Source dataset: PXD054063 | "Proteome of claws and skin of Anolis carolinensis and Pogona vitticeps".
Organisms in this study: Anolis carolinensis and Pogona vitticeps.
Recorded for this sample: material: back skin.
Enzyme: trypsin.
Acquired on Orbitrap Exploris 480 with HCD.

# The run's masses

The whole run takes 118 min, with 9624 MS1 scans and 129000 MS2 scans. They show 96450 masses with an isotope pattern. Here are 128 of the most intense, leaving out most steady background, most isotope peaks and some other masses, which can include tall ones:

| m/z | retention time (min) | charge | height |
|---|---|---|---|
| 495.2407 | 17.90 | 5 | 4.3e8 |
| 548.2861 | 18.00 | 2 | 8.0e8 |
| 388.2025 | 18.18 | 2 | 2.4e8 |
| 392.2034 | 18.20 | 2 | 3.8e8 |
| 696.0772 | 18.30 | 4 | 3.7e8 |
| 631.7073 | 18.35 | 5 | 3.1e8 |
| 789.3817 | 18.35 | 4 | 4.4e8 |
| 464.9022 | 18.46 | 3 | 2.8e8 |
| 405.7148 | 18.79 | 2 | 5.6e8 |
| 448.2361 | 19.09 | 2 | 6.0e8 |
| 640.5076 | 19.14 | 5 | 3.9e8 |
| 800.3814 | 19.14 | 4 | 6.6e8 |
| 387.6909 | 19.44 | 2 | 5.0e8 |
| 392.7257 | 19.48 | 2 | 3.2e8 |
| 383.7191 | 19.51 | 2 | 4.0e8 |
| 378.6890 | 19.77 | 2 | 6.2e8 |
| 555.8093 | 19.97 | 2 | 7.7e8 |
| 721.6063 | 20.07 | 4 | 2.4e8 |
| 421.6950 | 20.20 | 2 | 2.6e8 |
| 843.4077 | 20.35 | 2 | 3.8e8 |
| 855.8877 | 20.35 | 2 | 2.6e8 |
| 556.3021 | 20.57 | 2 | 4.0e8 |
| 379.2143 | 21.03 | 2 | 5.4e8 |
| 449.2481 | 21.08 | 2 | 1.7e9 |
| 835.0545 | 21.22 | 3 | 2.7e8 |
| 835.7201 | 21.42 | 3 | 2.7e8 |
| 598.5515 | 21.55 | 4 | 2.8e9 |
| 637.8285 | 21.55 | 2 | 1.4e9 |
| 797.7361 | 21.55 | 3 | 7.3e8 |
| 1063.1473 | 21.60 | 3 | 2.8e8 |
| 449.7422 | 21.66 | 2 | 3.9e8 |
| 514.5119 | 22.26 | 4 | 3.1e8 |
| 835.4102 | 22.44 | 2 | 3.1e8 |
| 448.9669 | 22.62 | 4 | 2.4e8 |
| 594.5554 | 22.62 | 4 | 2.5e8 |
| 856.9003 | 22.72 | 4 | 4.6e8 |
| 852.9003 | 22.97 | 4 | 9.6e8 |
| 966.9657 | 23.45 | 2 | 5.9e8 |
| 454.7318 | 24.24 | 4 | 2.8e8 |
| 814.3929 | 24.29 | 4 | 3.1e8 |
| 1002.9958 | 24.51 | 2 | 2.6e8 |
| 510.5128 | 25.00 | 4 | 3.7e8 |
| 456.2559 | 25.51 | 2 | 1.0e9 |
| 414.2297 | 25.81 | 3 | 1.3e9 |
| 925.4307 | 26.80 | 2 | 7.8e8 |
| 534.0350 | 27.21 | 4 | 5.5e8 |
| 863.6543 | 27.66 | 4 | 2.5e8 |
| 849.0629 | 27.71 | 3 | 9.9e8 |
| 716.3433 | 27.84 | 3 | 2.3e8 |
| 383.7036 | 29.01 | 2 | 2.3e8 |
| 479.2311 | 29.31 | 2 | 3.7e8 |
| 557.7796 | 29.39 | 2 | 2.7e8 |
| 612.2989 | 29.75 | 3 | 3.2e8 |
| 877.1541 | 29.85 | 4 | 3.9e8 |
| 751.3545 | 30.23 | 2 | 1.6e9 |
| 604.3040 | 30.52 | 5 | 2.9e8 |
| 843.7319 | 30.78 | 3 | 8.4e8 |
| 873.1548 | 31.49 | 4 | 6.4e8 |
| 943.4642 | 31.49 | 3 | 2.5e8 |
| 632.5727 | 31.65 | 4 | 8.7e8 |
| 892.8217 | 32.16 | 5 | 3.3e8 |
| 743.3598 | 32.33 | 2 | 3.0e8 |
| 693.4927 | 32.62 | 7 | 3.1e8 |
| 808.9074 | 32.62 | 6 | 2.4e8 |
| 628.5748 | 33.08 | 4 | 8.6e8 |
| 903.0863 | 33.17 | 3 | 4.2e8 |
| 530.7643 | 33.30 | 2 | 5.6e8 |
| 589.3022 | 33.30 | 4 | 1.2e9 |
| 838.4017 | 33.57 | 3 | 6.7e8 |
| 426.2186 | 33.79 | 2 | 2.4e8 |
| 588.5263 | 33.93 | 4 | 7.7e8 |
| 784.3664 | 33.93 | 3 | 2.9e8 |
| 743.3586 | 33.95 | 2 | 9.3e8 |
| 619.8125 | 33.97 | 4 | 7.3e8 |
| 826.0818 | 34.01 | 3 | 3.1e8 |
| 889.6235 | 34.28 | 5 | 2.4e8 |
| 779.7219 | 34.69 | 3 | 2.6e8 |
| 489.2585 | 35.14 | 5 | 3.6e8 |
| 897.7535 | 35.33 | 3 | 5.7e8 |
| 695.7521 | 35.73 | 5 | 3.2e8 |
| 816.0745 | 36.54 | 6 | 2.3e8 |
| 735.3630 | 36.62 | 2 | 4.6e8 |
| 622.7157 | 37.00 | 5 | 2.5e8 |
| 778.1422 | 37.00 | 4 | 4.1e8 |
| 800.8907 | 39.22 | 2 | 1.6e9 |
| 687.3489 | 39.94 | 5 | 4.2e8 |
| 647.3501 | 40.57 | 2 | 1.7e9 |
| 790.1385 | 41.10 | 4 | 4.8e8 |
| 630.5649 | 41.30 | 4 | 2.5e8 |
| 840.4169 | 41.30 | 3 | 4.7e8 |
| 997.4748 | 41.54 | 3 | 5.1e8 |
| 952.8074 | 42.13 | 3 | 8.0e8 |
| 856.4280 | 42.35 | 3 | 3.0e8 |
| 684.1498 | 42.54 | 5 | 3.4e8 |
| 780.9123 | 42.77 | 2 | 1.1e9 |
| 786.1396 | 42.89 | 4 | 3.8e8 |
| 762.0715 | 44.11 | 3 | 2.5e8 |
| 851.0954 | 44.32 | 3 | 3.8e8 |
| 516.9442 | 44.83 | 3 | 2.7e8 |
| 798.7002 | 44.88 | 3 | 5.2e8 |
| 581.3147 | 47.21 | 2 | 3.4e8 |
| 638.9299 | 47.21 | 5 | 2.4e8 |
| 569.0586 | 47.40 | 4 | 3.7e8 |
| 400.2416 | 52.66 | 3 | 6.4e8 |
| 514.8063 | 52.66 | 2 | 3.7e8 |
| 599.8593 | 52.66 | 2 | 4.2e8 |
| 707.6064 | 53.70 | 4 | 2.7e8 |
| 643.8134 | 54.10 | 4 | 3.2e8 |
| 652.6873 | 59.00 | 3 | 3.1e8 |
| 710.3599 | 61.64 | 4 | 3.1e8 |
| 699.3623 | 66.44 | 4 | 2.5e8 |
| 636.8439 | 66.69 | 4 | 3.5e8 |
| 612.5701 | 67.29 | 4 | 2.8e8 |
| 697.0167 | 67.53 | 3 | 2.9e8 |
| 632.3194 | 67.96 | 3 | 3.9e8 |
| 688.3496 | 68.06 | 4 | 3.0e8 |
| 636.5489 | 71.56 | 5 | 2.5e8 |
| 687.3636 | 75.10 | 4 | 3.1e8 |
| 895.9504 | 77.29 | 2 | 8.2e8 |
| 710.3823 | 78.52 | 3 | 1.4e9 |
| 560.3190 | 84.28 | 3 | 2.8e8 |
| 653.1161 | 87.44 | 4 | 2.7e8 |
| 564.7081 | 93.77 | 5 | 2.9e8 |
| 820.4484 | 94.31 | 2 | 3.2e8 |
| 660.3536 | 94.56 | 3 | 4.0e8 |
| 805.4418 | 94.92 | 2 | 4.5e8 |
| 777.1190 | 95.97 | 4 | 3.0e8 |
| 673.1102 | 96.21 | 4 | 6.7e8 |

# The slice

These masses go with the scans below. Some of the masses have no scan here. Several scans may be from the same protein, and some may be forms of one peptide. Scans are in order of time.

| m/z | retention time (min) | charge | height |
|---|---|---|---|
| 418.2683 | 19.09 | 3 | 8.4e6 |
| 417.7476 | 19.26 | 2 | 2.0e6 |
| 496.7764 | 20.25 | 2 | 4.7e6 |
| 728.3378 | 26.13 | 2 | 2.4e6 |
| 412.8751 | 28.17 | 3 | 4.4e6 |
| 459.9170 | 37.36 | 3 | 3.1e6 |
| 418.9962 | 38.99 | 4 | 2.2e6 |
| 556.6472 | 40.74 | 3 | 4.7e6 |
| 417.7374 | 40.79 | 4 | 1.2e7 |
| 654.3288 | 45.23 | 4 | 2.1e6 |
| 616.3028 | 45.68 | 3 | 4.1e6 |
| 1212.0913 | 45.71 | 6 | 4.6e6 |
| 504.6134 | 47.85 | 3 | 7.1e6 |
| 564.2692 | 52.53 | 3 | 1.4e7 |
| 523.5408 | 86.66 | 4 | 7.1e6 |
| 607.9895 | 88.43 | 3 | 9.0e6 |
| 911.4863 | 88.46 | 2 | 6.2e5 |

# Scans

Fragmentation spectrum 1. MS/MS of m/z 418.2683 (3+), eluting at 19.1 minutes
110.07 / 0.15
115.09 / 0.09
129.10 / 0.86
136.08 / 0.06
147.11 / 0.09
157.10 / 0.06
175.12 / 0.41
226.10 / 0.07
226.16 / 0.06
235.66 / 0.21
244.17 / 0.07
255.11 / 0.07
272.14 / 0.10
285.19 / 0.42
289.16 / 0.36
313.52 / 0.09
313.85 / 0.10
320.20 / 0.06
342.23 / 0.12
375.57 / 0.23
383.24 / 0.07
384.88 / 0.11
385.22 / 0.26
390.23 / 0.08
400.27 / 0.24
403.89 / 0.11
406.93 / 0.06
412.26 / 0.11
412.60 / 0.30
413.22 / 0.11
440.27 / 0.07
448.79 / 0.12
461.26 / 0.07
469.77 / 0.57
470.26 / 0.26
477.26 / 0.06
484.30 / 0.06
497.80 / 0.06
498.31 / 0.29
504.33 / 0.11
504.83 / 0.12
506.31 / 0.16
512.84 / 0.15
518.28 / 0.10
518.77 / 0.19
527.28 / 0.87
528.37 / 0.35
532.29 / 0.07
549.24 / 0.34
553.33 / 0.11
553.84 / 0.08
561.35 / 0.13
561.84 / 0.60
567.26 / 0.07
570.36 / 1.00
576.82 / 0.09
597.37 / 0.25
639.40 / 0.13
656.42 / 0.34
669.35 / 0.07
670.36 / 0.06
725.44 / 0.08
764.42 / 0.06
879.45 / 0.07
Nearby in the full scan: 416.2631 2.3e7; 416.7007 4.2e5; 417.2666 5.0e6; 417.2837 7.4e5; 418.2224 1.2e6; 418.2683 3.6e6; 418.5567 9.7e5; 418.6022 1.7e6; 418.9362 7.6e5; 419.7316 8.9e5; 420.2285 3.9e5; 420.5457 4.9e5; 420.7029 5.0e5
Best candidate: LDRIVQKRPK - almost certain
Ion assignments:
110.07 / 0.15 <none>
115.09 / 0.09 <none>
129.10 / 0.86 <y1-H2O>
136.08 / 0.06 <none>
147.11 / 0.09 <y1>
157.10 / 0.06 <none>
175.12 / 0.41 <none>
226.10 / 0.07 <none>
226.16 / 0.06 <y2-H2O>
235.66 / 0.21 <none>
244.17 / 0.07 <y2>
255.11 / 0.07 <none>
272.14 / 0.10 <none>
285.19 / 0.42 <none>
289.16 / 0.36 <none>
313.52 / 0.09 <none>
313.85 / 0.10 <none>
320.20 / 0.06 <y5-NH3(2+)>
342.23 / 0.12 <y8(3+)>
375.57 / 0.23 <none>
383.24 / 0.07 <y3-NH3>
384.88 / 0.11 <none>
385.22 / 0.26 <b3>
390.23 / 0.08 <none>
400.27 / 0.24 <y3>
403.89 / 0.11 <none>
406.93 / 0.06 <none>
412.26 / 0.11 <p-H2O(3+)>
412.60 / 0.30 <none>
413.22 / 0.11 <none>
440.27 / 0.07 <none>
448.79 / 0.12 <none>
461.26 / 0.07 <none>
469.77 / 0.57 <none>
470.26 / 0.26 <none>
477.26 / 0.06 <none>
484.30 / 0.06 <none>
497.80 / 0.06 <none>
498.31 / 0.29 <b4>
504.33 / 0.11 <y8-NH3(2+)>
504.83 / 0.12 <y8-NH3(2+) M+1>
506.31 / 0.16 <none>
512.84 / 0.15 <y8(2+)>
518.28 / 0.10 <none>
518.77 / 0.19 <none>
527.28 / 0.87 <none>
528.37 / 0.35 <y4>
532.29 / 0.07 <none>
549.24 / 0.34 <none>
553.33 / 0.11 <none>
553.84 / 0.08 <b9(2+)>
561.35 / 0.13 <y9-H2O(2+)>
561.84 / 0.60 <y9-NH3(2+)>
567.26 / 0.07 <none>
570.36 / 1.00 <y9(2+)>
576.82 / 0.09 <none>
597.37 / 0.25 <b5>
639.40 / 0.13 <y5-NH3>
656.42 / 0.34 <y5>
669.35 / 0.07 <none>
670.36 / 0.06 <none>
725.44 / 0.08 <b6>
764.42 / 0.06 <none>
879.45 / 0.07 <none>

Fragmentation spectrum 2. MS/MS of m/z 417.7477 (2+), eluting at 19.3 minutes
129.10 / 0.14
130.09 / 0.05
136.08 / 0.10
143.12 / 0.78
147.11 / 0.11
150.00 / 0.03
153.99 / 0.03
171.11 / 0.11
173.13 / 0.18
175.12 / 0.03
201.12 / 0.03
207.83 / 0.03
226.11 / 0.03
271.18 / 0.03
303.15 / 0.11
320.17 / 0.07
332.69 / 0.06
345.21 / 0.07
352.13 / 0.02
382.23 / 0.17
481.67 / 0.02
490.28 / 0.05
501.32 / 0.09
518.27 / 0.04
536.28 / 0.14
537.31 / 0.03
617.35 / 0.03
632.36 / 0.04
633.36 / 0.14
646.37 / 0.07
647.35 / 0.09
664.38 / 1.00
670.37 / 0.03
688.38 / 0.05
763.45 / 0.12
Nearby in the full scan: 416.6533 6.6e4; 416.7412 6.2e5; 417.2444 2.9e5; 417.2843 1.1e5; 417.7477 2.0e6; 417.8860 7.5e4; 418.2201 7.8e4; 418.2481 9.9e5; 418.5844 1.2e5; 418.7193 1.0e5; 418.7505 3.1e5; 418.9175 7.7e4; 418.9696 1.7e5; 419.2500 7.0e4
Best candidate: AVYRPTK - more likely than not
Ion assignments:
129.10 / 0.14 <y1-H2O>
130.09 / 0.05 <y1-NH3>
136.08 / 0.10 <Y immonium>
143.12 / 0.78 <a2>
147.11 / 0.11 <y1>
150.00 / 0.03 <none>
153.99 / 0.03 <none>
171.11 / 0.11 <b2>
173.13 / 0.18 <none>
175.12 / 0.03 <none>
201.12 / 0.03 <none>
207.83 / 0.03 <none>
226.11 / 0.03 <none>
271.18 / 0.03 <none>
303.15 / 0.11 <none>
320.17 / 0.07 <internal YR>
332.69 / 0.06 <y5(2+)>
345.21 / 0.07 <y3>
352.13 / 0.02 <none>
382.23 / 0.17 <y6(2+)>
481.67 / 0.02 <none>
490.28 / 0.05 <b4>
501.32 / 0.09 <y4>
518.27 / 0.04 <internal YRPT>
536.28 / 0.14 <none>
537.31 / 0.03 <none>
617.35 / 0.03 <none>
632.36 / 0.04 <none>
633.36 / 0.14 <none>
646.37 / 0.07 <y5-H2O>
647.35 / 0.09 <y5-NH3>
664.38 / 1.00 <y5>
670.37 / 0.03 <b6-H2O>
688.38 / 0.05 <b6>
763.45 / 0.12 <y6>

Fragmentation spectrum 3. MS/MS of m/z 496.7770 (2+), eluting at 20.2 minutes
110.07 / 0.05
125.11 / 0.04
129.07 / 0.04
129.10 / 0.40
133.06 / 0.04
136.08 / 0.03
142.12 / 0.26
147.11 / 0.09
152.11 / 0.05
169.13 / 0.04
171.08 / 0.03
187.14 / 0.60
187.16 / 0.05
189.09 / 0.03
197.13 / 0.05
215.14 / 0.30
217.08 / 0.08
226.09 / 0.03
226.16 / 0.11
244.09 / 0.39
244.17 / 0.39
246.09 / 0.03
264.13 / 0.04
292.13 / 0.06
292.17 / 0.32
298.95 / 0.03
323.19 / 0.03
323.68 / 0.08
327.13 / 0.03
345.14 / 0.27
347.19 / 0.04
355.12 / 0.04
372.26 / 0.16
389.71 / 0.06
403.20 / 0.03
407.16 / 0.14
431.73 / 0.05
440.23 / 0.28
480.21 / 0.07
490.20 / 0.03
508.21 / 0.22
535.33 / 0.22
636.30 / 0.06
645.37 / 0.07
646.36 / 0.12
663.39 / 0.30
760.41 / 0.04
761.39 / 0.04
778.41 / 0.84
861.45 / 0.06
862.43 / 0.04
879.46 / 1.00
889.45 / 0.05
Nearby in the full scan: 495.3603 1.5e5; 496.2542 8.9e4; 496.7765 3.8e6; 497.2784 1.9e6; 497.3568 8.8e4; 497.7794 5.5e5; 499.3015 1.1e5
Best candidate: ITDQYKPK - almost certain
Ion assignments:
110.07 / 0.05 <none>
125.11 / 0.04 <none>
129.07 / 0.04 <none>
129.10 / 0.40 <y1-H2O>
133.06 / 0.04 <none>
136.08 / 0.03 <Y immonium>
142.12 / 0.26 <none>
147.11 / 0.09 <y1>
152.11 / 0.05 <none>
169.13 / 0.04 <none>
171.08 / 0.03 <none>
187.14 / 0.60 <a2>
187.16 / 0.05 <none>
189.09 / 0.03 <internal TD-CO>
197.13 / 0.05 <b2-H2O>
215.14 / 0.30 <b2>
217.08 / 0.08 <internal TD>
226.09 / 0.03 <none>
226.16 / 0.11 <y2-H2O>
244.09 / 0.39 <internal DQ>
244.17 / 0.39 <y2>
246.09 / 0.03 <none>
264.13 / 0.04 <internal QY-CO>
292.13 / 0.06 <internal QY>
292.17 / 0.32 <internal YK>
298.95 / 0.03 <none>
323.19 / 0.03 <none>
323.68 / 0.08 <y5-NH3(2+)>
327.13 / 0.03 <internal TDQ-H2O>
345.14 / 0.27 <internal TDQ>
347.19 / 0.04 <none>
355.12 / 0.04 <none>
372.26 / 0.16 <y3>
389.71 / 0.06 <y6(2+)>
403.20 / 0.03 <none>
407.16 / 0.14 <internal DQY>
431.73 / 0.05 <y7-NH3(2+)>
440.23 / 0.28 <y7(2+)>
480.21 / 0.07 <none>
490.20 / 0.03 <none>
508.21 / 0.22 <internal TDQY>
535.33 / 0.22 <none>
636.30 / 0.06 <none>
645.37 / 0.07 <none>
646.36 / 0.12 <y5-NH3>
663.39 / 0.30 <y5>
760.41 / 0.04 <y6-H2O>
761.39 / 0.04 <y6-NH3>
778.41 / 0.84 <y6>
861.45 / 0.06 <y7-H2O>
862.43 / 0.04 <y7-NH3>
879.46 / 1.00 <y7>
889.45 / 0.05 <none>

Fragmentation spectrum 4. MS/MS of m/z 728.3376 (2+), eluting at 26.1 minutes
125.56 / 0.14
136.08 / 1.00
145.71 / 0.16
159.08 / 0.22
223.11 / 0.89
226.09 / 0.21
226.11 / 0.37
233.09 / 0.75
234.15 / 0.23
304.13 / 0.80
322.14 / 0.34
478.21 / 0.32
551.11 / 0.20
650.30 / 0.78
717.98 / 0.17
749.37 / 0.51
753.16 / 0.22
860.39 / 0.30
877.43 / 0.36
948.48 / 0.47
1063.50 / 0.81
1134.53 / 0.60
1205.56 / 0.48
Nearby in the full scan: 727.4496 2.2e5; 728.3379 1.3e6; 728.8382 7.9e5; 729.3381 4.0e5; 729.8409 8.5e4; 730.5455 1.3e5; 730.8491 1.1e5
Best candidate: YSAADAQVTADESK - almost certain
Ion assignments:
125.56 / 0.14 <none>
136.08 / 1.00 <Y immonium>
145.71 / 0.16 <none>
159.08 / 0.22 <internal SA>
223.11 / 0.89 <a2>
226.09 / 0.21 <none>
226.11 / 0.37 <none>
233.09 / 0.75 <b2-H2O>
234.15 / 0.23 <y2>
304.13 / 0.80 <b3-H2O>
322.14 / 0.34 <b3>
478.21 / 0.32 <y4>
551.11 / 0.20 <none>
650.30 / 0.78 <y6>
717.98 / 0.17 <none>
749.37 / 0.51 <y7>
753.16 / 0.22 <none>
860.39 / 0.30 <y8-NH3>
877.43 / 0.36 <y8>
948.48 / 0.47 <y9>
1063.50 / 0.81 <y10>
1134.53 / 0.60 <y11>
1205.56 / 0.48 <y12>

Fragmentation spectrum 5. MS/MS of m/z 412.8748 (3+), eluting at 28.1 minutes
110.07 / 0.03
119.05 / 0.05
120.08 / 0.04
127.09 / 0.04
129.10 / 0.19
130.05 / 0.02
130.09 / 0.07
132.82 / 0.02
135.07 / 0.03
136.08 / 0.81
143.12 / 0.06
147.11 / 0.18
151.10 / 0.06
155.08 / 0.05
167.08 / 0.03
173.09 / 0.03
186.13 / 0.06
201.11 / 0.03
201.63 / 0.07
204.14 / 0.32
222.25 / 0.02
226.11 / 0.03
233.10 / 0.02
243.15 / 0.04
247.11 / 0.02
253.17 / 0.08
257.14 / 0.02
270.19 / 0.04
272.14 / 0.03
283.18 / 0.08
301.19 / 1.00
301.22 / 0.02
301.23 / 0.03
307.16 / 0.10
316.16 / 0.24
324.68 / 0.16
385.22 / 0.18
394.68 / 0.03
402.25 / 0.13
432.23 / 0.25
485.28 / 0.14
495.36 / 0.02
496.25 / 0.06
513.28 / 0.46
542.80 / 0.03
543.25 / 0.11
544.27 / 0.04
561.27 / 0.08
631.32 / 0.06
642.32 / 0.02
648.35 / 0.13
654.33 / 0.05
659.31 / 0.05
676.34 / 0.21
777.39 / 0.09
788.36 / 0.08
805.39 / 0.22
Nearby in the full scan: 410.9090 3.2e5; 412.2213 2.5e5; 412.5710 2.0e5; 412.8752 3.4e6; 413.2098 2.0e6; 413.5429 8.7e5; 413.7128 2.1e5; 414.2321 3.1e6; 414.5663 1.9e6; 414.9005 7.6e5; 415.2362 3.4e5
Best candidate: LRDQYEMPGK - almost certain
Ion assignments:
110.07 / 0.03 <none>
119.05 / 0.05 <none>
120.08 / 0.04 <none>
127.09 / 0.04 <b2-NH3(2+)>
129.10 / 0.19 <y1-H2O>
130.05 / 0.02 <none>
130.09 / 0.07 <y1-NH3>
132.82 / 0.02 <none>
135.07 / 0.03 <none>
136.08 / 0.81 <Y immonium>
143.12 / 0.06 <none>
147.11 / 0.18 <y1>
151.10 / 0.06 <y3(2+)>
155.08 / 0.05 <internal PG>
167.08 / 0.03 <none>
173.09 / 0.03 <none>
186.13 / 0.06 <y2-H2O>
201.11 / 0.03 <none>
201.63 / 0.07 <none>
204.14 / 0.32 <y2>
222.25 / 0.02 <none>
226.11 / 0.03 <none>
233.10 / 0.02 <none>
243.15 / 0.04 <none>
247.11 / 0.02 <none>
253.17 / 0.08 <b2-NH3>
257.14 / 0.02 <b4(2+)>
270.19 / 0.04 <b2>
272.14 / 0.03 <y5-H2O(2+)>
283.18 / 0.08 <y3-H2O>
301.19 / 1.00 <y3>
301.22 / 0.02 <none>
301.23 / 0.03 <none>
307.16 / 0.10 <none>
316.16 / 0.24 <none>
324.68 / 0.16 <none>
385.22 / 0.18 <b3>
394.68 / 0.03 <b6-NH3(2+)>
402.25 / 0.13 <none>
432.23 / 0.25 <y4>
485.28 / 0.14 <a4>
495.36 / 0.02 <none>
496.25 / 0.06 <b4-NH3>
513.28 / 0.46 <b4>
542.80 / 0.03 <none>
543.25 / 0.11 <none>
544.27 / 0.04 <none>
561.27 / 0.08 <y5>
631.32 / 0.06 <none>
642.32 / 0.02 <none>
648.35 / 0.13 <a5>
654.33 / 0.05 <none>
659.31 / 0.05 <b5-NH3>
676.34 / 0.21 <b5>
777.39 / 0.09 <a6>
788.36 / 0.08 <b6-NH3>
805.39 / 0.22 <b6>

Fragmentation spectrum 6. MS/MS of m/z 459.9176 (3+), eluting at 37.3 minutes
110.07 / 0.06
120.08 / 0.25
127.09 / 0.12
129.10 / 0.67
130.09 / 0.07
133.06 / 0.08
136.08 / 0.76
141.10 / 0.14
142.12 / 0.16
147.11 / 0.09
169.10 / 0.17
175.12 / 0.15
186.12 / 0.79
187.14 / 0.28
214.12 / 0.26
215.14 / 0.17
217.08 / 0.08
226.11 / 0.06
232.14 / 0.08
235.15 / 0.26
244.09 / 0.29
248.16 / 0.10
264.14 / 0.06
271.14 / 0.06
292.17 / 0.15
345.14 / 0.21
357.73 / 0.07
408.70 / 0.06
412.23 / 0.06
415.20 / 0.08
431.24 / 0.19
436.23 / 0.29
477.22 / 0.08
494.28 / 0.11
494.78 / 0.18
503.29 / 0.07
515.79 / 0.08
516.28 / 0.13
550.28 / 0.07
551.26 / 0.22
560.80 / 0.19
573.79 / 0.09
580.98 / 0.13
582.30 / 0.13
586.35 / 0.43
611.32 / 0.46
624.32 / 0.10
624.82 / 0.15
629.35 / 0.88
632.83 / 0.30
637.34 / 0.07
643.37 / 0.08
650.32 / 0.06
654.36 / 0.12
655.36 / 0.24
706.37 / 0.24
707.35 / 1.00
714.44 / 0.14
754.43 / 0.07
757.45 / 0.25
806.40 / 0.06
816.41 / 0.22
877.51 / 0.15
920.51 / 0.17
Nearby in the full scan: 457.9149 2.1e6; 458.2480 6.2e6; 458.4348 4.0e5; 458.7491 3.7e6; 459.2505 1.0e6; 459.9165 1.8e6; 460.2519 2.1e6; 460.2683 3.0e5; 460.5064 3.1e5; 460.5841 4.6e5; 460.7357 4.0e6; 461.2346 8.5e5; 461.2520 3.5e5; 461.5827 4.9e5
Best candidate: unknown

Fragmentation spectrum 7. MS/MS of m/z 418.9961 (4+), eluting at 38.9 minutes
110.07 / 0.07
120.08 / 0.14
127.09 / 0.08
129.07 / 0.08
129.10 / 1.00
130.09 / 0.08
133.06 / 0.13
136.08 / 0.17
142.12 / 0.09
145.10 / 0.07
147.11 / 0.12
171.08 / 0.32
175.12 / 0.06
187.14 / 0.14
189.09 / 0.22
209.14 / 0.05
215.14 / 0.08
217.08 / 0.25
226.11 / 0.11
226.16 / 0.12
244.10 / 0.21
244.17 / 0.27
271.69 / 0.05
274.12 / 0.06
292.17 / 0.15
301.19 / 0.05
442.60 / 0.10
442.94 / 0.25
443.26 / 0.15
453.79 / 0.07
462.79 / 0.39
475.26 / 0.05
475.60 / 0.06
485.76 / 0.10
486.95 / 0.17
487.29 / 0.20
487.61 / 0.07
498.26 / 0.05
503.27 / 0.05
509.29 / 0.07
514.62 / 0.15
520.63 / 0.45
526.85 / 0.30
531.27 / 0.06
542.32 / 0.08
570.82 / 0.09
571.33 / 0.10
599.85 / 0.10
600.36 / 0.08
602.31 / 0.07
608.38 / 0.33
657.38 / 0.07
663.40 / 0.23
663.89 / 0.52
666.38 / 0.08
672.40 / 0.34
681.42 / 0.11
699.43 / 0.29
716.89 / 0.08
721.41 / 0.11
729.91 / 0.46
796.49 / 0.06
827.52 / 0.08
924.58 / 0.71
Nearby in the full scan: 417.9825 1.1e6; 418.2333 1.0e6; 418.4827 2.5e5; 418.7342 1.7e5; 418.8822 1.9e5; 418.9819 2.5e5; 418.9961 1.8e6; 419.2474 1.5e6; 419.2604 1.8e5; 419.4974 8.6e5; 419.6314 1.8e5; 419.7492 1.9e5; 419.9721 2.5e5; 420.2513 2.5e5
Relative to scan 3, this peptide measures about 680.42 Da heavier. Recurring here: that scan's b2, y1 and y2. Shifted by that mass, divided by the ion's charge: scan 3's y6(2+) to 729.91 (y11(2+) here).
Best candidate: ITDQYKPKWRIPK - almost certain
Ion assignments:
110.07 / 0.07 <none>
120.08 / 0.14 <none>
127.09 / 0.08 <none>
129.07 / 0.08 <none>
129.10 / 1.00 <y1-H2O>
130.09 / 0.08 <y1-NH3>
133.06 / 0.13 <none>
136.08 / 0.17 <Y immonium>
142.12 / 0.09 <none>
145.10 / 0.07 <none>
147.11 / 0.12 <y1>
171.08 / 0.32 <none>
175.12 / 0.06 <none>
187.14 / 0.14 <a2>
189.09 / 0.22 <internal TD-CO>
209.14 / 0.05 <none>
215.14 / 0.08 <b2>
217.08 / 0.25 <internal TD>
226.11 / 0.11 <none>
226.16 / 0.12 <y2-H2O>
244.10 / 0.21 <internal DQ>
244.17 / 0.27 <y2>
271.69 / 0.05 <none>
274.12 / 0.06 <none>
292.17 / 0.15 <internal YK>
301.19 / 0.05 <none>
442.60 / 0.10 <none>
442.94 / 0.25 <none>
443.26 / 0.15 <none>
453.79 / 0.07 <none>
462.79 / 0.39 <y7(2+)>
475.26 / 0.05 <none>
475.60 / 0.06 <none>
485.76 / 0.10 <none>
486.95 / 0.17 <y11(3+)>
487.29 / 0.20 <none>
487.61 / 0.07 <none>
498.26 / 0.05 <none>
503.27 / 0.05 <none>
509.29 / 0.07 <none>
514.62 / 0.15 <none>
520.63 / 0.45 <y12(3+)>
526.85 / 0.30 <y8(2+)>
531.27 / 0.06 <none>
542.32 / 0.08 <none>
570.82 / 0.09 <none>
571.33 / 0.10 <none>
599.85 / 0.10 <none>
600.36 / 0.08 <none>
602.31 / 0.07 <none>
608.38 / 0.33 <y9(2+)>
657.38 / 0.07 <none>
663.40 / 0.23 <none>
663.89 / 0.52 <y10-NH3(2+)>
666.38 / 0.08 <none>
672.40 / 0.34 <y10(2+)>
681.42 / 0.11 <internal PKWRI>
699.43 / 0.29 <y5>
716.89 / 0.08 <none>
721.41 / 0.11 <y11-NH3(2+)>
729.91 / 0.46 <y11(2+)>
796.49 / 0.06 <none>
827.52 / 0.08 <y6>
924.58 / 0.71 <y7>

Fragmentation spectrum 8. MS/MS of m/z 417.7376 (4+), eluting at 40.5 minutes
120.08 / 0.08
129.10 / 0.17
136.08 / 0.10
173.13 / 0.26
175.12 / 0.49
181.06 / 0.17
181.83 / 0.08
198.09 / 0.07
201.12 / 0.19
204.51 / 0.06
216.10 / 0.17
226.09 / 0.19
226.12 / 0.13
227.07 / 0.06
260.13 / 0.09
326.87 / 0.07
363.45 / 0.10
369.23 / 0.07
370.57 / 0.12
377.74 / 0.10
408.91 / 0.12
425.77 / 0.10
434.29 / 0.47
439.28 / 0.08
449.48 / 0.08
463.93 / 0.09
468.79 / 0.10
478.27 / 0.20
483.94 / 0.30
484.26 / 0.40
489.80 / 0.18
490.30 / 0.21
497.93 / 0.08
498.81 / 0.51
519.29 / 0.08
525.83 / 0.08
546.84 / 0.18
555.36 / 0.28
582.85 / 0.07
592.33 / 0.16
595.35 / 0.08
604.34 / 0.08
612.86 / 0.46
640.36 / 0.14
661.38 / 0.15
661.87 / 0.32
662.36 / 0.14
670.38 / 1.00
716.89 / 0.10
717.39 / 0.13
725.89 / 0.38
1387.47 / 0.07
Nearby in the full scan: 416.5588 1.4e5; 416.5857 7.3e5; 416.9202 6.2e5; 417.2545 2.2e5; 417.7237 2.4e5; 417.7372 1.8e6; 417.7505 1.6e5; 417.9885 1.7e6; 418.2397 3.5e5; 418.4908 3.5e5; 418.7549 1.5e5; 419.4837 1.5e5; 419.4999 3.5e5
Best candidate: LSQDDLEIVRPARR - almost certain
Ion assignments:
120.08 / 0.08 <none>
129.10 / 0.17 <none>
136.08 / 0.10 <none>
173.13 / 0.26 <a2>
175.12 / 0.49 <y1>
181.06 / 0.17 <none>
181.83 / 0.08 <none>
198.09 / 0.07 <internal SQ-H2O>
201.12 / 0.19 <b2>
204.51 / 0.06 <none>
216.10 / 0.17 <internal SQ>
226.09 / 0.19 <none>
226.12 / 0.13 <none>
227.07 / 0.06 <none>
260.13 / 0.09 <none>
326.87 / 0.07 <none>
363.45 / 0.10 <none>
369.23 / 0.07 <y6-NH3(2+)>
370.57 / 0.12 <y9(3+)>
377.74 / 0.10 <y6(2+)>
408.91 / 0.12 <y10(3+)>
425.77 / 0.10 <y7-NH3(2+)>
434.29 / 0.47 <y7(2+)>
439.28 / 0.08 <none>
449.48 / 0.08 <none>
463.93 / 0.09 <none>
468.79 / 0.10 <none>
478.27 / 0.20 <none>
483.94 / 0.30 <none>
484.26 / 0.40 <none>
489.80 / 0.18 <y8-H2O(2+)>
490.30 / 0.21 <y8-NH3(2+)>
497.93 / 0.08 <none>
498.81 / 0.51 <y8(2+)>
519.29 / 0.08 <none>
525.83 / 0.08 <none>
546.84 / 0.18 <y9-NH3(2+)>
555.36 / 0.28 <y9(2+)>
582.85 / 0.07 <none>
592.33 / 0.16 <none>
595.35 / 0.08 <none>
604.34 / 0.08 <none>
612.86 / 0.46 <y10(2+)>
640.36 / 0.14 <none>
661.38 / 0.15 <y11-H2O(2+)>
661.87 / 0.32 <y11-NH3(2+)>
662.36 / 0.14 <none>
670.38 / 1.00 <y11(2+)>
716.89 / 0.10 <none>
717.39 / 0.13 <none>
725.89 / 0.38 <y12-NH3(2+)>
1387.47 / 0.07 <none>

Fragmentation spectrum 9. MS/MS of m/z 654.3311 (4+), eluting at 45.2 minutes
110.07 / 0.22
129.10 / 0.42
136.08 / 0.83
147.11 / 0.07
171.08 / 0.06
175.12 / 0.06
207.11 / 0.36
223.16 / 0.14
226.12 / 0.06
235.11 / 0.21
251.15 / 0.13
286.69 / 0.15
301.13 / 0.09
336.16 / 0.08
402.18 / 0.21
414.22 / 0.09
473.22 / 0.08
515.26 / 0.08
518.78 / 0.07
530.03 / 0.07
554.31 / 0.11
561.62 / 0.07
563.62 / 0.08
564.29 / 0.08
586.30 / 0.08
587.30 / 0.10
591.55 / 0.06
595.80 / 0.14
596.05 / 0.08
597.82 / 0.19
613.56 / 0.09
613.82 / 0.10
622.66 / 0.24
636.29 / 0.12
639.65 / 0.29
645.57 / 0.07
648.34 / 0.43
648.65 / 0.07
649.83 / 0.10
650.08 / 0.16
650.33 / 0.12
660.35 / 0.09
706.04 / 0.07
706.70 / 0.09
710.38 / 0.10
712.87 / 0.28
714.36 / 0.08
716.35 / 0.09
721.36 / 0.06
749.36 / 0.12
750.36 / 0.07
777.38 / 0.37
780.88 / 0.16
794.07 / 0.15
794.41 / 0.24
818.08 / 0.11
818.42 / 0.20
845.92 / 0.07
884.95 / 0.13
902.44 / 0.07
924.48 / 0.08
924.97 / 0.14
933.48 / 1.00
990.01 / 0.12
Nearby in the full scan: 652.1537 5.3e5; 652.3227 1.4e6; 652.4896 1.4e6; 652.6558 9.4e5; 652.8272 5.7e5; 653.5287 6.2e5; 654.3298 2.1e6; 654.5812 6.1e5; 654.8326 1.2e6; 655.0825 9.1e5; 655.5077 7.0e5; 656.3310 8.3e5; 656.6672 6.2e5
Best candidate: YATYHIPSKEETSATYAELRQR - almost certain
Ion assignments:
110.07 / 0.22 <H immonium>
129.10 / 0.42 <none>
136.08 / 0.83 <Y immonium>
147.11 / 0.07 <none>
171.08 / 0.06 <none>
175.12 / 0.06 <y1>
207.11 / 0.36 <a2>
223.16 / 0.14 <internal HI-CO>
226.12 / 0.06 <none>
235.11 / 0.21 <b2>
251.15 / 0.13 <internal HI>
286.69 / 0.15 <y4(2+)>
301.13 / 0.09 <internal YH>
336.16 / 0.08 <b3>
402.18 / 0.21 <internal TYH>
414.22 / 0.09 <internal YHI>
473.22 / 0.08 <internal ATYH>
515.26 / 0.08 <internal TYHI>
518.78 / 0.07 <y8(2+)>
530.03 / 0.07 <none>
554.31 / 0.11 <y9(2+)>
561.62 / 0.07 <none>
563.62 / 0.08 <none>
564.29 / 0.08 <none>
586.30 / 0.08 <none>
587.30 / 0.10 <none>
591.55 / 0.06 <none>
595.80 / 0.14 <b10(2+)>
596.05 / 0.08 <none>
597.82 / 0.19 <y10(2+)>
613.56 / 0.09 <y21(4+)>
613.82 / 0.10 <y21(4+) M+1>
622.66 / 0.24 <y16(3+)>
636.29 / 0.12 <b5>
639.65 / 0.29 <none>
645.57 / 0.07 <none>
648.34 / 0.43 <y11(2+)>
648.65 / 0.07 <none>
649.83 / 0.10 <p-H2O(4+)>
650.08 / 0.16 <p-NH3(4+)>
650.33 / 0.12 <p-NH3(4+) M+1>
660.35 / 0.09 <y17(3+)>
706.04 / 0.07 <y18(3+)>
706.70 / 0.09 <none>
710.38 / 0.10 <none>
712.87 / 0.28 <y12(2+)>
714.36 / 0.08 <none>
716.35 / 0.09 <none>
721.36 / 0.06 <none>
749.36 / 0.12 <b6>
750.36 / 0.07 <none>
777.38 / 0.37 <y13(2+)>
780.88 / 0.16 <b14-H2O(2+)>
794.07 / 0.15 <y20(3+)>
794.41 / 0.24 <y20(3+) M+1>
818.08 / 0.11 <none>
818.42 / 0.20 <none>
845.92 / 0.07 <none>
884.95 / 0.13 <y15(2+)>
902.44 / 0.07 <none>
924.48 / 0.08 <y16-H2O(2+)>
924.97 / 0.14 <y16-NH3(2+)>
933.48 / 1.00 <y16(2+)>
990.01 / 0.12 <y17(2+)>

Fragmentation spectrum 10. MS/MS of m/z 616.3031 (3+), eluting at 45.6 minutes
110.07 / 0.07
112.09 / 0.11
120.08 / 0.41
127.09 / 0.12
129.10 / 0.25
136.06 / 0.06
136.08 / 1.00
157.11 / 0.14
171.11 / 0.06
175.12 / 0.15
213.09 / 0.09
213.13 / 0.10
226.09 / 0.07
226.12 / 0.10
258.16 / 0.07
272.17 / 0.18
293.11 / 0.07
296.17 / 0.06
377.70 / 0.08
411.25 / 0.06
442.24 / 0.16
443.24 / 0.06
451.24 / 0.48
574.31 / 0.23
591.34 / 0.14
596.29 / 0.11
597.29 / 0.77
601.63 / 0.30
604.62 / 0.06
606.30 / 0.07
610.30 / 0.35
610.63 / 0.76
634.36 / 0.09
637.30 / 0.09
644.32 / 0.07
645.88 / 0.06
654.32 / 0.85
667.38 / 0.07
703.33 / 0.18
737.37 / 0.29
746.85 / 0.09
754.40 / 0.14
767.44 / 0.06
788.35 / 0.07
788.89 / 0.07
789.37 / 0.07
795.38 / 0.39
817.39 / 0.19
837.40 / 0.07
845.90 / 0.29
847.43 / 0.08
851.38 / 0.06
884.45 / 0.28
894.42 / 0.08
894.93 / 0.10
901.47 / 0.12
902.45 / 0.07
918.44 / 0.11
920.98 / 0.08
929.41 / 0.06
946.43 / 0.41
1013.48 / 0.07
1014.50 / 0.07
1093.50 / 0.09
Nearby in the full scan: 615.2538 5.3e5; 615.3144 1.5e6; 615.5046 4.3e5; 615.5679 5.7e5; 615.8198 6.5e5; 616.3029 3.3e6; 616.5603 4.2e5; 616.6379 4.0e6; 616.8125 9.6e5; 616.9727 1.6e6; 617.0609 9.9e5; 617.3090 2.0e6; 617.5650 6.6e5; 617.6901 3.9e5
Best candidate: RTPSPDYEFYYRPR - almost certain
Ion assignments:
110.07 / 0.07 <none>
112.09 / 0.11 <R-NH3 immonium>
120.08 / 0.41 <F immonium>
127.09 / 0.12 <none>
129.10 / 0.25 <none>
136.06 / 0.06 <none>
136.08 / 1.00 <Y immonium>
157.11 / 0.14 <y1-H2O>
171.11 / 0.06 <none>
175.12 / 0.15 <y1>
213.09 / 0.09 <internal PD>
213.13 / 0.10 <none>
226.09 / 0.07 <none>
226.12 / 0.10 <none>
258.16 / 0.07 <b2>
272.17 / 0.18 <y2>
293.11 / 0.07 <internal YE>
296.17 / 0.06 <y4(2+)>
377.70 / 0.08 <y5(2+)>
411.25 / 0.06 <y3-NH3>
442.24 / 0.16 <b4>
443.24 / 0.06 <none>
451.24 / 0.48 <y6(2+)>
574.31 / 0.23 <y4-NH3>
591.34 / 0.14 <y4>
596.29 / 0.11 <none>
597.29 / 0.77 <y8(2+)>
601.63 / 0.30 <none>
604.62 / 0.06 <none>
606.30 / 0.07 <none>
610.30 / 0.35 <p-H2O(3+)>
610.63 / 0.76 <p-NH3(3+)>
634.36 / 0.09 <none>
637.30 / 0.09 <b6-NH3>
644.32 / 0.07 <none>
645.88 / 0.06 <none>
654.32 / 0.85 <b6>
667.38 / 0.07 <none>
703.33 / 0.18 <y10(2+)>
737.37 / 0.29 <y5-NH3>
746.85 / 0.09 <y11(2+)>
754.40 / 0.14 <y5>
767.44 / 0.06 <none>
788.35 / 0.07 <none>
788.89 / 0.07 <none>
789.37 / 0.07 <none>
795.38 / 0.39 <y12(2+)>
817.39 / 0.19 <b7>
837.40 / 0.07 <none>
845.90 / 0.29 <y13(2+)>
847.43 / 0.08 <none>
851.38 / 0.06 <none>
884.45 / 0.28 <y6-NH3>
894.42 / 0.08 <none>
894.93 / 0.10 <none>
901.47 / 0.12 <y6>
902.45 / 0.07 <none>
918.44 / 0.11 <a8>
920.98 / 0.08 <none>
929.41 / 0.06 <b8-NH3>
946.43 / 0.41 <b8>
1013.48 / 0.07 <y7-NH3>
1014.50 / 0.07 <none>
1093.50 / 0.09 <b9>

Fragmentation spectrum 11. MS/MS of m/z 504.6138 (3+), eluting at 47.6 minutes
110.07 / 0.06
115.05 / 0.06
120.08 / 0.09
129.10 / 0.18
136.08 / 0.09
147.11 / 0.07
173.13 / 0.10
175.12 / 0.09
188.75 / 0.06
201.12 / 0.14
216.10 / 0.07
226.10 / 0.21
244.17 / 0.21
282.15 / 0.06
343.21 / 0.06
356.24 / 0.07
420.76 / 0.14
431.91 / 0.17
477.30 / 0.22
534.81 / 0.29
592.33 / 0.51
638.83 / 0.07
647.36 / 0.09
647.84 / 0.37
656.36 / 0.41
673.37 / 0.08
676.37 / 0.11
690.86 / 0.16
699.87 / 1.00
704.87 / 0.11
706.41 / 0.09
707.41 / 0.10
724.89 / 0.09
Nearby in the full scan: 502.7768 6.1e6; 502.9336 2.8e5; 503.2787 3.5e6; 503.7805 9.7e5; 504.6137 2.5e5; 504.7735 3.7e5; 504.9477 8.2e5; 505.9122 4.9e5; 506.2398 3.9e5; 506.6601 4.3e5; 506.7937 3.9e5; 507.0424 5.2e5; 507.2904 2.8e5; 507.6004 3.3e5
Compared with scan 8, the neutral mass is about 156.10 Da lighter. The peaks in common include scan 8's b2 and y1. Moved by the same mass, divided by the ion's charge: that scan's y7(2+) to 356.24 (y6(2+) here), y8(2+) to 420.76 (y7(2+) here), y9(2+) to 477.30 (y8(2+) here), y10(2+) to 534.81 (y9(2+) here), y11(2+) to 592.33 (y10(2+) here).
Best candidate: LSQDDLEIVRPAR - almost certain
Ion assignments:
110.07 / 0.06 <none>
115.05 / 0.06 <none>
120.08 / 0.09 <none>
129.10 / 0.18 <none>
136.08 / 0.09 <none>
147.11 / 0.07 <none>
173.13 / 0.10 <a2>
175.12 / 0.09 <y1>
188.75 / 0.06 <none>
201.12 / 0.14 <b2>
216.10 / 0.07 <internal SQ>
226.10 / 0.21 <none>
244.17 / 0.21 <none>
282.15 / 0.06 <none>
343.21 / 0.06 <y3>
356.24 / 0.07 <y6(2+)>
420.76 / 0.14 <y7(2+)>
431.91 / 0.17 <none>
477.30 / 0.22 <y8(2+)>
534.81 / 0.29 <y9(2+)>
592.33 / 0.51 <y10(2+)>
638.83 / 0.07 <none>
647.36 / 0.09 <none>
647.84 / 0.37 <y11-NH3(2+)>
656.36 / 0.41 <y11(2+)>
673.37 / 0.08 <none>
676.37 / 0.11 <none>
690.86 / 0.16 <y12-H2O(2+)>
699.87 / 1.00 <y12(2+)>
704.87 / 0.11 <none>
706.41 / 0.09 <none>
707.41 / 0.10 <none>
724.89 / 0.09 <none>

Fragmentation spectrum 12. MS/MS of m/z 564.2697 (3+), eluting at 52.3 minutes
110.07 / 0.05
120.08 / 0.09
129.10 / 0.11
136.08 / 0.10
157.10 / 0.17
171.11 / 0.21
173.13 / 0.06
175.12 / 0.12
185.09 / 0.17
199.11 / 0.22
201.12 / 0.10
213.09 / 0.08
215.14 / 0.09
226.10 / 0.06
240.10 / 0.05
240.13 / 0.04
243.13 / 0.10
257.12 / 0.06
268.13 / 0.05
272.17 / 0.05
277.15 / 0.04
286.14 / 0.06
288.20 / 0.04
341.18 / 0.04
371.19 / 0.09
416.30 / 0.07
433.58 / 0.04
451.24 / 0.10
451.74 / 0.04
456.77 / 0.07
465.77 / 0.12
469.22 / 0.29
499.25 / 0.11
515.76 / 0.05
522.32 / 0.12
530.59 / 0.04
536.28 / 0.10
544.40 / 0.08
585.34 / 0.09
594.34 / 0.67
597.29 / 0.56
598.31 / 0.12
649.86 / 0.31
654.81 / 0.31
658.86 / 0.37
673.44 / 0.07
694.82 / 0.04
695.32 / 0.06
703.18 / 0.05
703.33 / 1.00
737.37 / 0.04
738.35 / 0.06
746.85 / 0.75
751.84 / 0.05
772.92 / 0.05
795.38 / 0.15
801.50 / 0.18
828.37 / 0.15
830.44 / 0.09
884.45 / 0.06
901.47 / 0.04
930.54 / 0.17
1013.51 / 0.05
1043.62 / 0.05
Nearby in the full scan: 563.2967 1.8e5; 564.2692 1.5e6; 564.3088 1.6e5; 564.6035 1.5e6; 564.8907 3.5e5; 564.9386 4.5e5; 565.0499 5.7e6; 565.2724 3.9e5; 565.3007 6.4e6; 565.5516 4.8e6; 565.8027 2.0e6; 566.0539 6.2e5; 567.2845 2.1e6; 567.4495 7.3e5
Against scan 10, this peptide measures about 156.10 Da lighter. The peaks in common include that scan's y1, y2, y6, y6(2+), y8(2+), y10(2+), y11(2+) and y12(2+). Moved by the same mass: that scan's b4 to 286.14 (b3 here).
Best candidate: TPSPDYEFYYRPR - almost certain
Ion assignments:
110.07 / 0.05 <none>
120.08 / 0.09 <F immonium>
129.10 / 0.11 <none>
136.08 / 0.10 <Y immonium>
157.10 / 0.17 <internal PS-CO>
171.11 / 0.21 <a2>
173.13 / 0.06 <none>
175.12 / 0.12 <y1>
185.09 / 0.17 <internal PS>
199.11 / 0.22 <b2>
201.12 / 0.10 <none>
213.09 / 0.08 <internal PD>
215.14 / 0.09 <none>
226.10 / 0.06 <none>
240.10 / 0.05 <none>
240.13 / 0.04 <none>
243.13 / 0.10 <none>
257.12 / 0.06 <none>
268.13 / 0.05 <b3-H2O>
272.17 / 0.05 <y2>
277.15 / 0.04 <none>
286.14 / 0.06 <b3>
288.20 / 0.04 <none>
341.18 / 0.04 <none>
371.19 / 0.09 <none>
416.30 / 0.07 <none>
433.58 / 0.04 <none>
451.24 / 0.10 <y6(2+)>
451.74 / 0.04 <none>
456.77 / 0.07 <none>
465.77 / 0.12 <none>
469.22 / 0.29 <y10(3+)>
499.25 / 0.11 <none>
515.76 / 0.05 <y7(2+)>
522.32 / 0.12 <none>
530.59 / 0.04 <y12(3+)>
536.28 / 0.10 <none>
544.40 / 0.08 <none>
585.34 / 0.09 <none>
594.34 / 0.67 <none>
597.29 / 0.56 <y8(2+)>
598.31 / 0.12 <none>
649.86 / 0.31 <none>
654.81 / 0.31 <y9(2+)>
658.86 / 0.37 <none>
673.44 / 0.07 <none>
694.82 / 0.04 <y10-NH3(2+)>
695.32 / 0.06 <y10-NH3(2+) M+1>
703.18 / 0.05 <none>
703.33 / 1.00 <y10(2+)>
737.37 / 0.04 <y5-NH3>
738.35 / 0.06 <none>
746.85 / 0.75 <y11(2+)>
751.84 / 0.05 <none>
772.92 / 0.05 <none>
795.38 / 0.15 <y12(2+)>
801.50 / 0.18 <none>
828.37 / 0.15 <none>
830.44 / 0.09 <none>
884.45 / 0.06 <y6-NH3>
901.47 / 0.04 <y6>
930.54 / 0.17 <none>
1013.51 / 0.05 <none>
1043.62 / 0.05 <none>
Looks chimeric with: LEQQVDDLEGSLEQEKKIR [z=4] - b2 243.13, y2 288.20, b3 371.19, y3 416.30, b4 499.25, y4 544.40, y5 673.44, y6 801.50, b7 828.37, y7 930.54, y8 1043.62

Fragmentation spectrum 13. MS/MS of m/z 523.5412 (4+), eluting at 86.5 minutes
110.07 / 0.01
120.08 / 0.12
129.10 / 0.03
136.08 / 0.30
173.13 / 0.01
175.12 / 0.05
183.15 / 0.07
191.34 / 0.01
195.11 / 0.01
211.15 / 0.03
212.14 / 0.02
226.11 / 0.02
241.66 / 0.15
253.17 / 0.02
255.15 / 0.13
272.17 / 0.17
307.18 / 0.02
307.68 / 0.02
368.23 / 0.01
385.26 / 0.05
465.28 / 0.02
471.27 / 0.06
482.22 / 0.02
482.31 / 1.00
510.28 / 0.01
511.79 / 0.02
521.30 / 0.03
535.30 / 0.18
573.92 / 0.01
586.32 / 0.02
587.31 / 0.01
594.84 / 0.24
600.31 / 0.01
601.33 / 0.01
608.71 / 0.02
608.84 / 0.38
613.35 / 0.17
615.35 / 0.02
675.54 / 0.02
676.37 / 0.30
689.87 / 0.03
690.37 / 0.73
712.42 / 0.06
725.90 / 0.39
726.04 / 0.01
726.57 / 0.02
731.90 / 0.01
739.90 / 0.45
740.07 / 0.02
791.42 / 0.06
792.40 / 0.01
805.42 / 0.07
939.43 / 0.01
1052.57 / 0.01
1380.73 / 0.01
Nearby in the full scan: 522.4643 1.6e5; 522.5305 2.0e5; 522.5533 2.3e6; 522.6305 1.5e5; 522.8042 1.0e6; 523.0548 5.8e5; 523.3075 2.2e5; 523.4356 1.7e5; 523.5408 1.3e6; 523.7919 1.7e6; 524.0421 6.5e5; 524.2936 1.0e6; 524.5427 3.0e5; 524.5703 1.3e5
Best candidate: IRLSRWEQFYVMPLPR - almost certain
Ion assignments:
110.07 / 0.01 <none>
120.08 / 0.12 <F immonium>
129.10 / 0.03 <none>
136.08 / 0.30 <Y immonium>
173.13 / 0.01 <none>
175.12 / 0.05 <y1>
183.15 / 0.07 <internal PL-CO>
191.34 / 0.01 <none>
195.11 / 0.01 <none>
211.15 / 0.03 <internal PL>
212.14 / 0.02 <none>
226.11 / 0.02 <none>
241.66 / 0.15 <y4(2+)>
253.17 / 0.02 <b2-NH3>
255.15 / 0.13 <y2-NH3>
272.17 / 0.17 <y2>
307.18 / 0.02 <y5(2+)>
307.68 / 0.02 <none>
368.23 / 0.01 <y3-NH3>
385.26 / 0.05 <y3>
465.28 / 0.02 <y4-NH3>
471.27 / 0.06 <b7(2+)>
482.22 / 0.02 <none>
482.31 / 1.00 <y4>
510.28 / 0.01 <none>
511.79 / 0.02 <none>
521.30 / 0.03 <none>
535.30 / 0.18 <b8(2+)>
573.92 / 0.01 <none>
586.32 / 0.02 <none>
587.31 / 0.01 <none>
594.84 / 0.24 <none>
600.31 / 0.01 <none>
601.33 / 0.01 <none>
608.71 / 0.02 <none>
608.84 / 0.38 <b9(2+)>
613.35 / 0.17 <y5>
615.35 / 0.02 <none>
675.54 / 0.02 <none>
676.37 / 0.30 <none>
689.87 / 0.03 <none>
690.37 / 0.73 <b10(2+)>
712.42 / 0.06 <y6>
725.90 / 0.39 <none>
726.04 / 0.01 <none>
726.57 / 0.02 <none>
731.90 / 0.01 <none>
739.90 / 0.45 <b11(2+)>
740.07 / 0.02 <none>
791.42 / 0.06 <none>
792.40 / 0.01 <none>
805.42 / 0.07 <b12(2+)>
939.43 / 0.01 <none>
1052.57 / 0.01 <b8-NH3>
1380.73 / 0.01 <none>

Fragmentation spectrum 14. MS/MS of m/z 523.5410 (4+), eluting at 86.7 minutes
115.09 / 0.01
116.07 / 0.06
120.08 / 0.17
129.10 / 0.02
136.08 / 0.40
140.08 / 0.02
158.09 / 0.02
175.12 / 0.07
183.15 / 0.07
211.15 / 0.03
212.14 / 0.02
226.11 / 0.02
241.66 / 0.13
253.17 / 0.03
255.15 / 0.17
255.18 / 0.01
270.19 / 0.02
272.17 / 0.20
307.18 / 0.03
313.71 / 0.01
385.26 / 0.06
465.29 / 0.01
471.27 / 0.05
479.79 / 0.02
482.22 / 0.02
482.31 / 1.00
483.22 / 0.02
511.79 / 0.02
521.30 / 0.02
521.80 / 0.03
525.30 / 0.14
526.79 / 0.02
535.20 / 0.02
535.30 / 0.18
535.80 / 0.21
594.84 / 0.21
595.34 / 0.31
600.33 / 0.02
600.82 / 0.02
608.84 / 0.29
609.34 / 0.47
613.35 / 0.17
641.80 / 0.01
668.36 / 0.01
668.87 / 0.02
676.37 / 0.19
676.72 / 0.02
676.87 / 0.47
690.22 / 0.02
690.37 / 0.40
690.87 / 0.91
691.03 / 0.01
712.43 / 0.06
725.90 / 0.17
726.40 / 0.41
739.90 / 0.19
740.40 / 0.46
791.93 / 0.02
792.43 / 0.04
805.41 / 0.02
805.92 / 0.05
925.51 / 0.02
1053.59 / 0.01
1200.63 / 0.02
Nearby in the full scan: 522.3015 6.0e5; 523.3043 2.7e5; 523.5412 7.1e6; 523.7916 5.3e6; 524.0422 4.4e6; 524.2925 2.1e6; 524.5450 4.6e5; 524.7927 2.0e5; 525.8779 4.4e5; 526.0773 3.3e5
Same precursor as scan 13 and at about the same time. Shared peaks include that scan's y1, y2, y3, y4, y4(2+), y5, y5(2+) and y6.
Best candidate: IRLSRWEQFYVMPLPR - almost certain
Ion assignments:
115.09 / 0.01 <none>
116.07 / 0.06 <none>
120.08 / 0.17 <F immonium>
129.10 / 0.02 <none>
136.08 / 0.40 <Y immonium>
140.08 / 0.02 <none>
158.09 / 0.02 <y1-NH3>
175.12 / 0.07 <y1>
183.15 / 0.07 <internal PL-CO>
211.15 / 0.03 <internal PL>
212.14 / 0.02 <none>
226.11 / 0.02 <none>
241.66 / 0.13 <y4(2+)>
253.17 / 0.03 <b2-NH3>
255.15 / 0.17 <y2-NH3>
255.18 / 0.01 <none>
270.19 / 0.02 <b2>
272.17 / 0.20 <y2>
307.18 / 0.03 <y5(2+)>
313.71 / 0.01 <b5(2+)>
385.26 / 0.06 <y3>
465.29 / 0.01 <y4-NH3>
471.27 / 0.05 <b7(2+)>
479.79 / 0.02 <none>
482.22 / 0.02 <none>
482.31 / 1.00 <y4>
483.22 / 0.02 <none>
511.79 / 0.02 <none>
521.30 / 0.02 <none>
521.80 / 0.03 <none>
525.30 / 0.14 <none>
526.79 / 0.02 <b8-NH3(2+)>
535.20 / 0.02 <none>
535.30 / 0.18 <b8(2+)>
535.80 / 0.21 <b8(2+) M+1>
594.84 / 0.21 <none>
595.34 / 0.31 <none>
600.33 / 0.02 <b9-NH3(2+)>
600.82 / 0.02 <b9-NH3(2+) M+1>
608.84 / 0.29 <b9(2+)>
609.34 / 0.47 <none>
613.35 / 0.17 <y5>
641.80 / 0.01 <none>
668.36 / 0.01 <none>
668.87 / 0.02 <none>
676.37 / 0.19 <none>
676.72 / 0.02 <none>
676.87 / 0.47 <none>
690.22 / 0.02 <none>
690.37 / 0.40 <b10(2+)>
690.87 / 0.91 <none>
691.03 / 0.01 <none>
712.43 / 0.06 <y6>
725.90 / 0.17 <none>
726.40 / 0.41 <none>
739.90 / 0.19 <b11(2+)>
740.40 / 0.46 <none>
791.93 / 0.02 <none>
792.43 / 0.04 <none>
805.41 / 0.02 <none>
805.92 / 0.05 <none>
925.51 / 0.02 <none>
1053.59 / 0.01 <none>
1200.63 / 0.02 <none>

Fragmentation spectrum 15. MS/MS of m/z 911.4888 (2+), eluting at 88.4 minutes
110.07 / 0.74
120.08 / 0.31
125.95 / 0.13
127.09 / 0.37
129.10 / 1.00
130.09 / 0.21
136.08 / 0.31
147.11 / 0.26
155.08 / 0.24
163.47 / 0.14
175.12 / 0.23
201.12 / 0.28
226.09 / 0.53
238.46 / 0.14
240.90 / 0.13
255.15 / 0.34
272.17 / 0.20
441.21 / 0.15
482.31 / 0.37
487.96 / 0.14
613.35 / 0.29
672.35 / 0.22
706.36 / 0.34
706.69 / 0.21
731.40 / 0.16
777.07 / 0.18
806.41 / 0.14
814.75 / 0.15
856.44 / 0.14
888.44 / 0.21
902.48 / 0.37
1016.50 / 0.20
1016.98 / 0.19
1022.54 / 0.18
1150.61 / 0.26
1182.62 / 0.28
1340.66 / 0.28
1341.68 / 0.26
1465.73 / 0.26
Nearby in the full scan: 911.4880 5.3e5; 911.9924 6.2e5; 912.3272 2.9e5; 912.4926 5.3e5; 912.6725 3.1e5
Compared with scan 14, the neutral mass is about 269.17 Da lighter. Shared peaks include scan 14's y1, y2, y4 and y5.
Best candidate: LSRWEQFYVMPLPR - highly likely
Ion assignments:
110.07 / 0.74 <none>
120.08 / 0.31 <F immonium>
125.95 / 0.13 <none>
127.09 / 0.37 <none>
129.10 / 1.00 <none>
130.09 / 0.21 <none>
136.08 / 0.31 <Y immonium>
147.11 / 0.26 <none>
155.08 / 0.24 <none>
163.47 / 0.14 <none>
175.12 / 0.23 <y1>
201.12 / 0.28 <b2>
226.09 / 0.53 <none>
238.46 / 0.14 <none>
240.90 / 0.13 <none>
255.15 / 0.34 <y2-NH3>
272.17 / 0.20 <y2>
441.21 / 0.15 <none>
482.31 / 0.37 <y4>
487.96 / 0.14 <none>
613.35 / 0.29 <y5>
672.35 / 0.22 <b5>
706.36 / 0.34 <none>
706.69 / 0.21 <none>
731.40 / 0.16 <none>
777.07 / 0.18 <none>
806.41 / 0.14 <none>
814.75 / 0.15 <none>
856.44 / 0.14 <none>
888.44 / 0.21 <none>
902.48 / 0.37 <none>
1016.50 / 0.20 <none>
1016.98 / 0.19 <none>
1022.54 / 0.18 <none>
1150.61 / 0.26 <y9>
1182.62 / 0.28 <none>
1340.66 / 0.28 <b10>
1341.68 / 0.26 <none>
1465.73 / 0.26 <y11>

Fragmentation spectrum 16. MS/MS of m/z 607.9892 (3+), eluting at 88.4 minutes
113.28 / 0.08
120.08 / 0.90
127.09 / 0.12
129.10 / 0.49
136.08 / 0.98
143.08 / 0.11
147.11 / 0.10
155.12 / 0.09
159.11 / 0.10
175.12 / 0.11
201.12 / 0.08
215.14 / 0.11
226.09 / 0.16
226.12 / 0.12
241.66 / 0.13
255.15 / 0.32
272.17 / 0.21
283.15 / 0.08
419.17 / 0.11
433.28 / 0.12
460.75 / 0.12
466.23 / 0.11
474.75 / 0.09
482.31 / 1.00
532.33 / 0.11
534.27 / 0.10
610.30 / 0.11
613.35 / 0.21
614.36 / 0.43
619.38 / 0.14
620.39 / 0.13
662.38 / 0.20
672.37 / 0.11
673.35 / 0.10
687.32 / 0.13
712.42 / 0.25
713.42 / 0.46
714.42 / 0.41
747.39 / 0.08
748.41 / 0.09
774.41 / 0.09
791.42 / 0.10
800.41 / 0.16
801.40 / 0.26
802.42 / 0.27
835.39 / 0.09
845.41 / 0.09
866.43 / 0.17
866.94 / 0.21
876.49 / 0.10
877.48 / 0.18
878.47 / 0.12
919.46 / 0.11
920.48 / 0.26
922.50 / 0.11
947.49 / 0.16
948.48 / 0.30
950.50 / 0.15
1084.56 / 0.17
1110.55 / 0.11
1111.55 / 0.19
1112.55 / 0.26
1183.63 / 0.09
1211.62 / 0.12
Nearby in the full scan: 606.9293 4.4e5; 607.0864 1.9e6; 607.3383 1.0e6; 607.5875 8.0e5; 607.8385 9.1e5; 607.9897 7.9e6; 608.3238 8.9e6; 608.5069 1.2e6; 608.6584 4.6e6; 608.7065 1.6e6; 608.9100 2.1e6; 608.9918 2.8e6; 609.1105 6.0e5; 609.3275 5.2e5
The same neutral mass as scan 15, at another charge and at about the same time. Recurring here: that scan's b2, y1, y2, y4 and y5.
Best candidate: LSRWEQFYVMPLPR - almost certain
Ion assignments:
113.28 / 0.08 <none>
120.08 / 0.90 <F immonium>
127.09 / 0.12 <none>
129.10 / 0.49 <none>
136.08 / 0.98 <Y immonium>
143.08 / 0.11 <none>
147.11 / 0.10 <none>
155.12 / 0.09 <none>
159.11 / 0.10 <none>
175.12 / 0.11 <y1>
201.12 / 0.08 <b2>
215.14 / 0.11 <none>
226.09 / 0.16 <none>
226.12 / 0.12 <none>
241.66 / 0.13 <y4(2+)>
255.15 / 0.32 <y2-NH3>
272.17 / 0.21 <y2>
283.15 / 0.08 <none>
419.17 / 0.11 <none>
433.28 / 0.12 <none>
460.75 / 0.12 <none>
466.23 / 0.11 <none>
474.75 / 0.09 <none>
482.31 / 1.00 <y4>
532.33 / 0.11 <none>
534.27 / 0.10 <none>
610.30 / 0.11 <none>
613.35 / 0.21 <y5>
614.36 / 0.43 <none>
619.38 / 0.14 <none>
620.39 / 0.13 <none>
662.38 / 0.20 <none>
672.37 / 0.11 <none>
673.35 / 0.10 <none>
687.32 / 0.13 <none>
712.42 / 0.25 <y6>
713.42 / 0.46 <none>
714.42 / 0.41 <none>
747.39 / 0.08 <none>
748.41 / 0.09 <none>
774.41 / 0.09 <none>
791.42 / 0.10 <none>
800.41 / 0.16 <b6>
801.40 / 0.26 <none>
802.42 / 0.27 <y12-H2O(2+)>
835.39 / 0.09 <none>
845.41 / 0.09 <none>
866.43 / 0.17 <none>
866.94 / 0.21 <none>
876.49 / 0.10 <none>
877.48 / 0.18 <none>
878.47 / 0.12 <none>
919.46 / 0.11 <none>
920.48 / 0.26 <none>
922.50 / 0.11 <none>
947.49 / 0.16 <b7>
948.48 / 0.30 <none>
950.50 / 0.15 <none>
1084.56 / 0.17 <none>
1110.55 / 0.11 <b8>
1111.55 / 0.19 <none>
1112.55 / 0.26 <none>
1183.63 / 0.09 <none>
1211.62 / 0.12 <none>

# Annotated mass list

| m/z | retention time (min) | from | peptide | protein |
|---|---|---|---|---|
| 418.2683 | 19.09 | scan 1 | LDRIVQKRPK | TTN |
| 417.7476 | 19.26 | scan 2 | AVYRPTK (uncertain) | TTN, if the peptide is right |
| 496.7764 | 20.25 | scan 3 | ITDQYKPK | TTN |
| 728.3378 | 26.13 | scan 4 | YSAADAQVTADESK | TTN |
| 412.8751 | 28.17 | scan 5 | LRDQYEMPGK | TTN |
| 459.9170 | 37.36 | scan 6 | unassigned | - |
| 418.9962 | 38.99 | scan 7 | ITDQYKPKWRIPK | TTN |
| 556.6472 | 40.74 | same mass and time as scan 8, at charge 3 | LSQDDLEIVRPARR | TTN |
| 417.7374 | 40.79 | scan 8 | LSQDDLEIVRPARR | TTN |
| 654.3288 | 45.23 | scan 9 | YATYHIPSKEETSATYAELRQR | TTN |
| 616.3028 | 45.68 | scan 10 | RTPSPDYEFYYRPR | TTN |
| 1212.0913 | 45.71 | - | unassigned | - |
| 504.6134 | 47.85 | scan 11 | LSQDDLEIVRPAR | TTN |
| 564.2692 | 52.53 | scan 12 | TPSPDYEFYYRPR | TTN |
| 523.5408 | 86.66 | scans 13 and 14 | IRLSRWEQFYVMPLPR | TTN |
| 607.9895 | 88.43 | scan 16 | LSRWEQFYVMPLPR | TTN |
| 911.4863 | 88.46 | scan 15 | LSRWEQFYVMPLPR | TTN |

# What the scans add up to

- Scans 1, 3, 4, 5, 7, 8, 9, 10, 11, 12, 13, 14, 15 and 16: 12 peptides of Titin (TTN, A0ABM5EUM0). These scans cover residues 34081-34100, 34102-34158, 34217-34230 and 34236-34257 of its 35318 residues. Scan 2 may belong here too.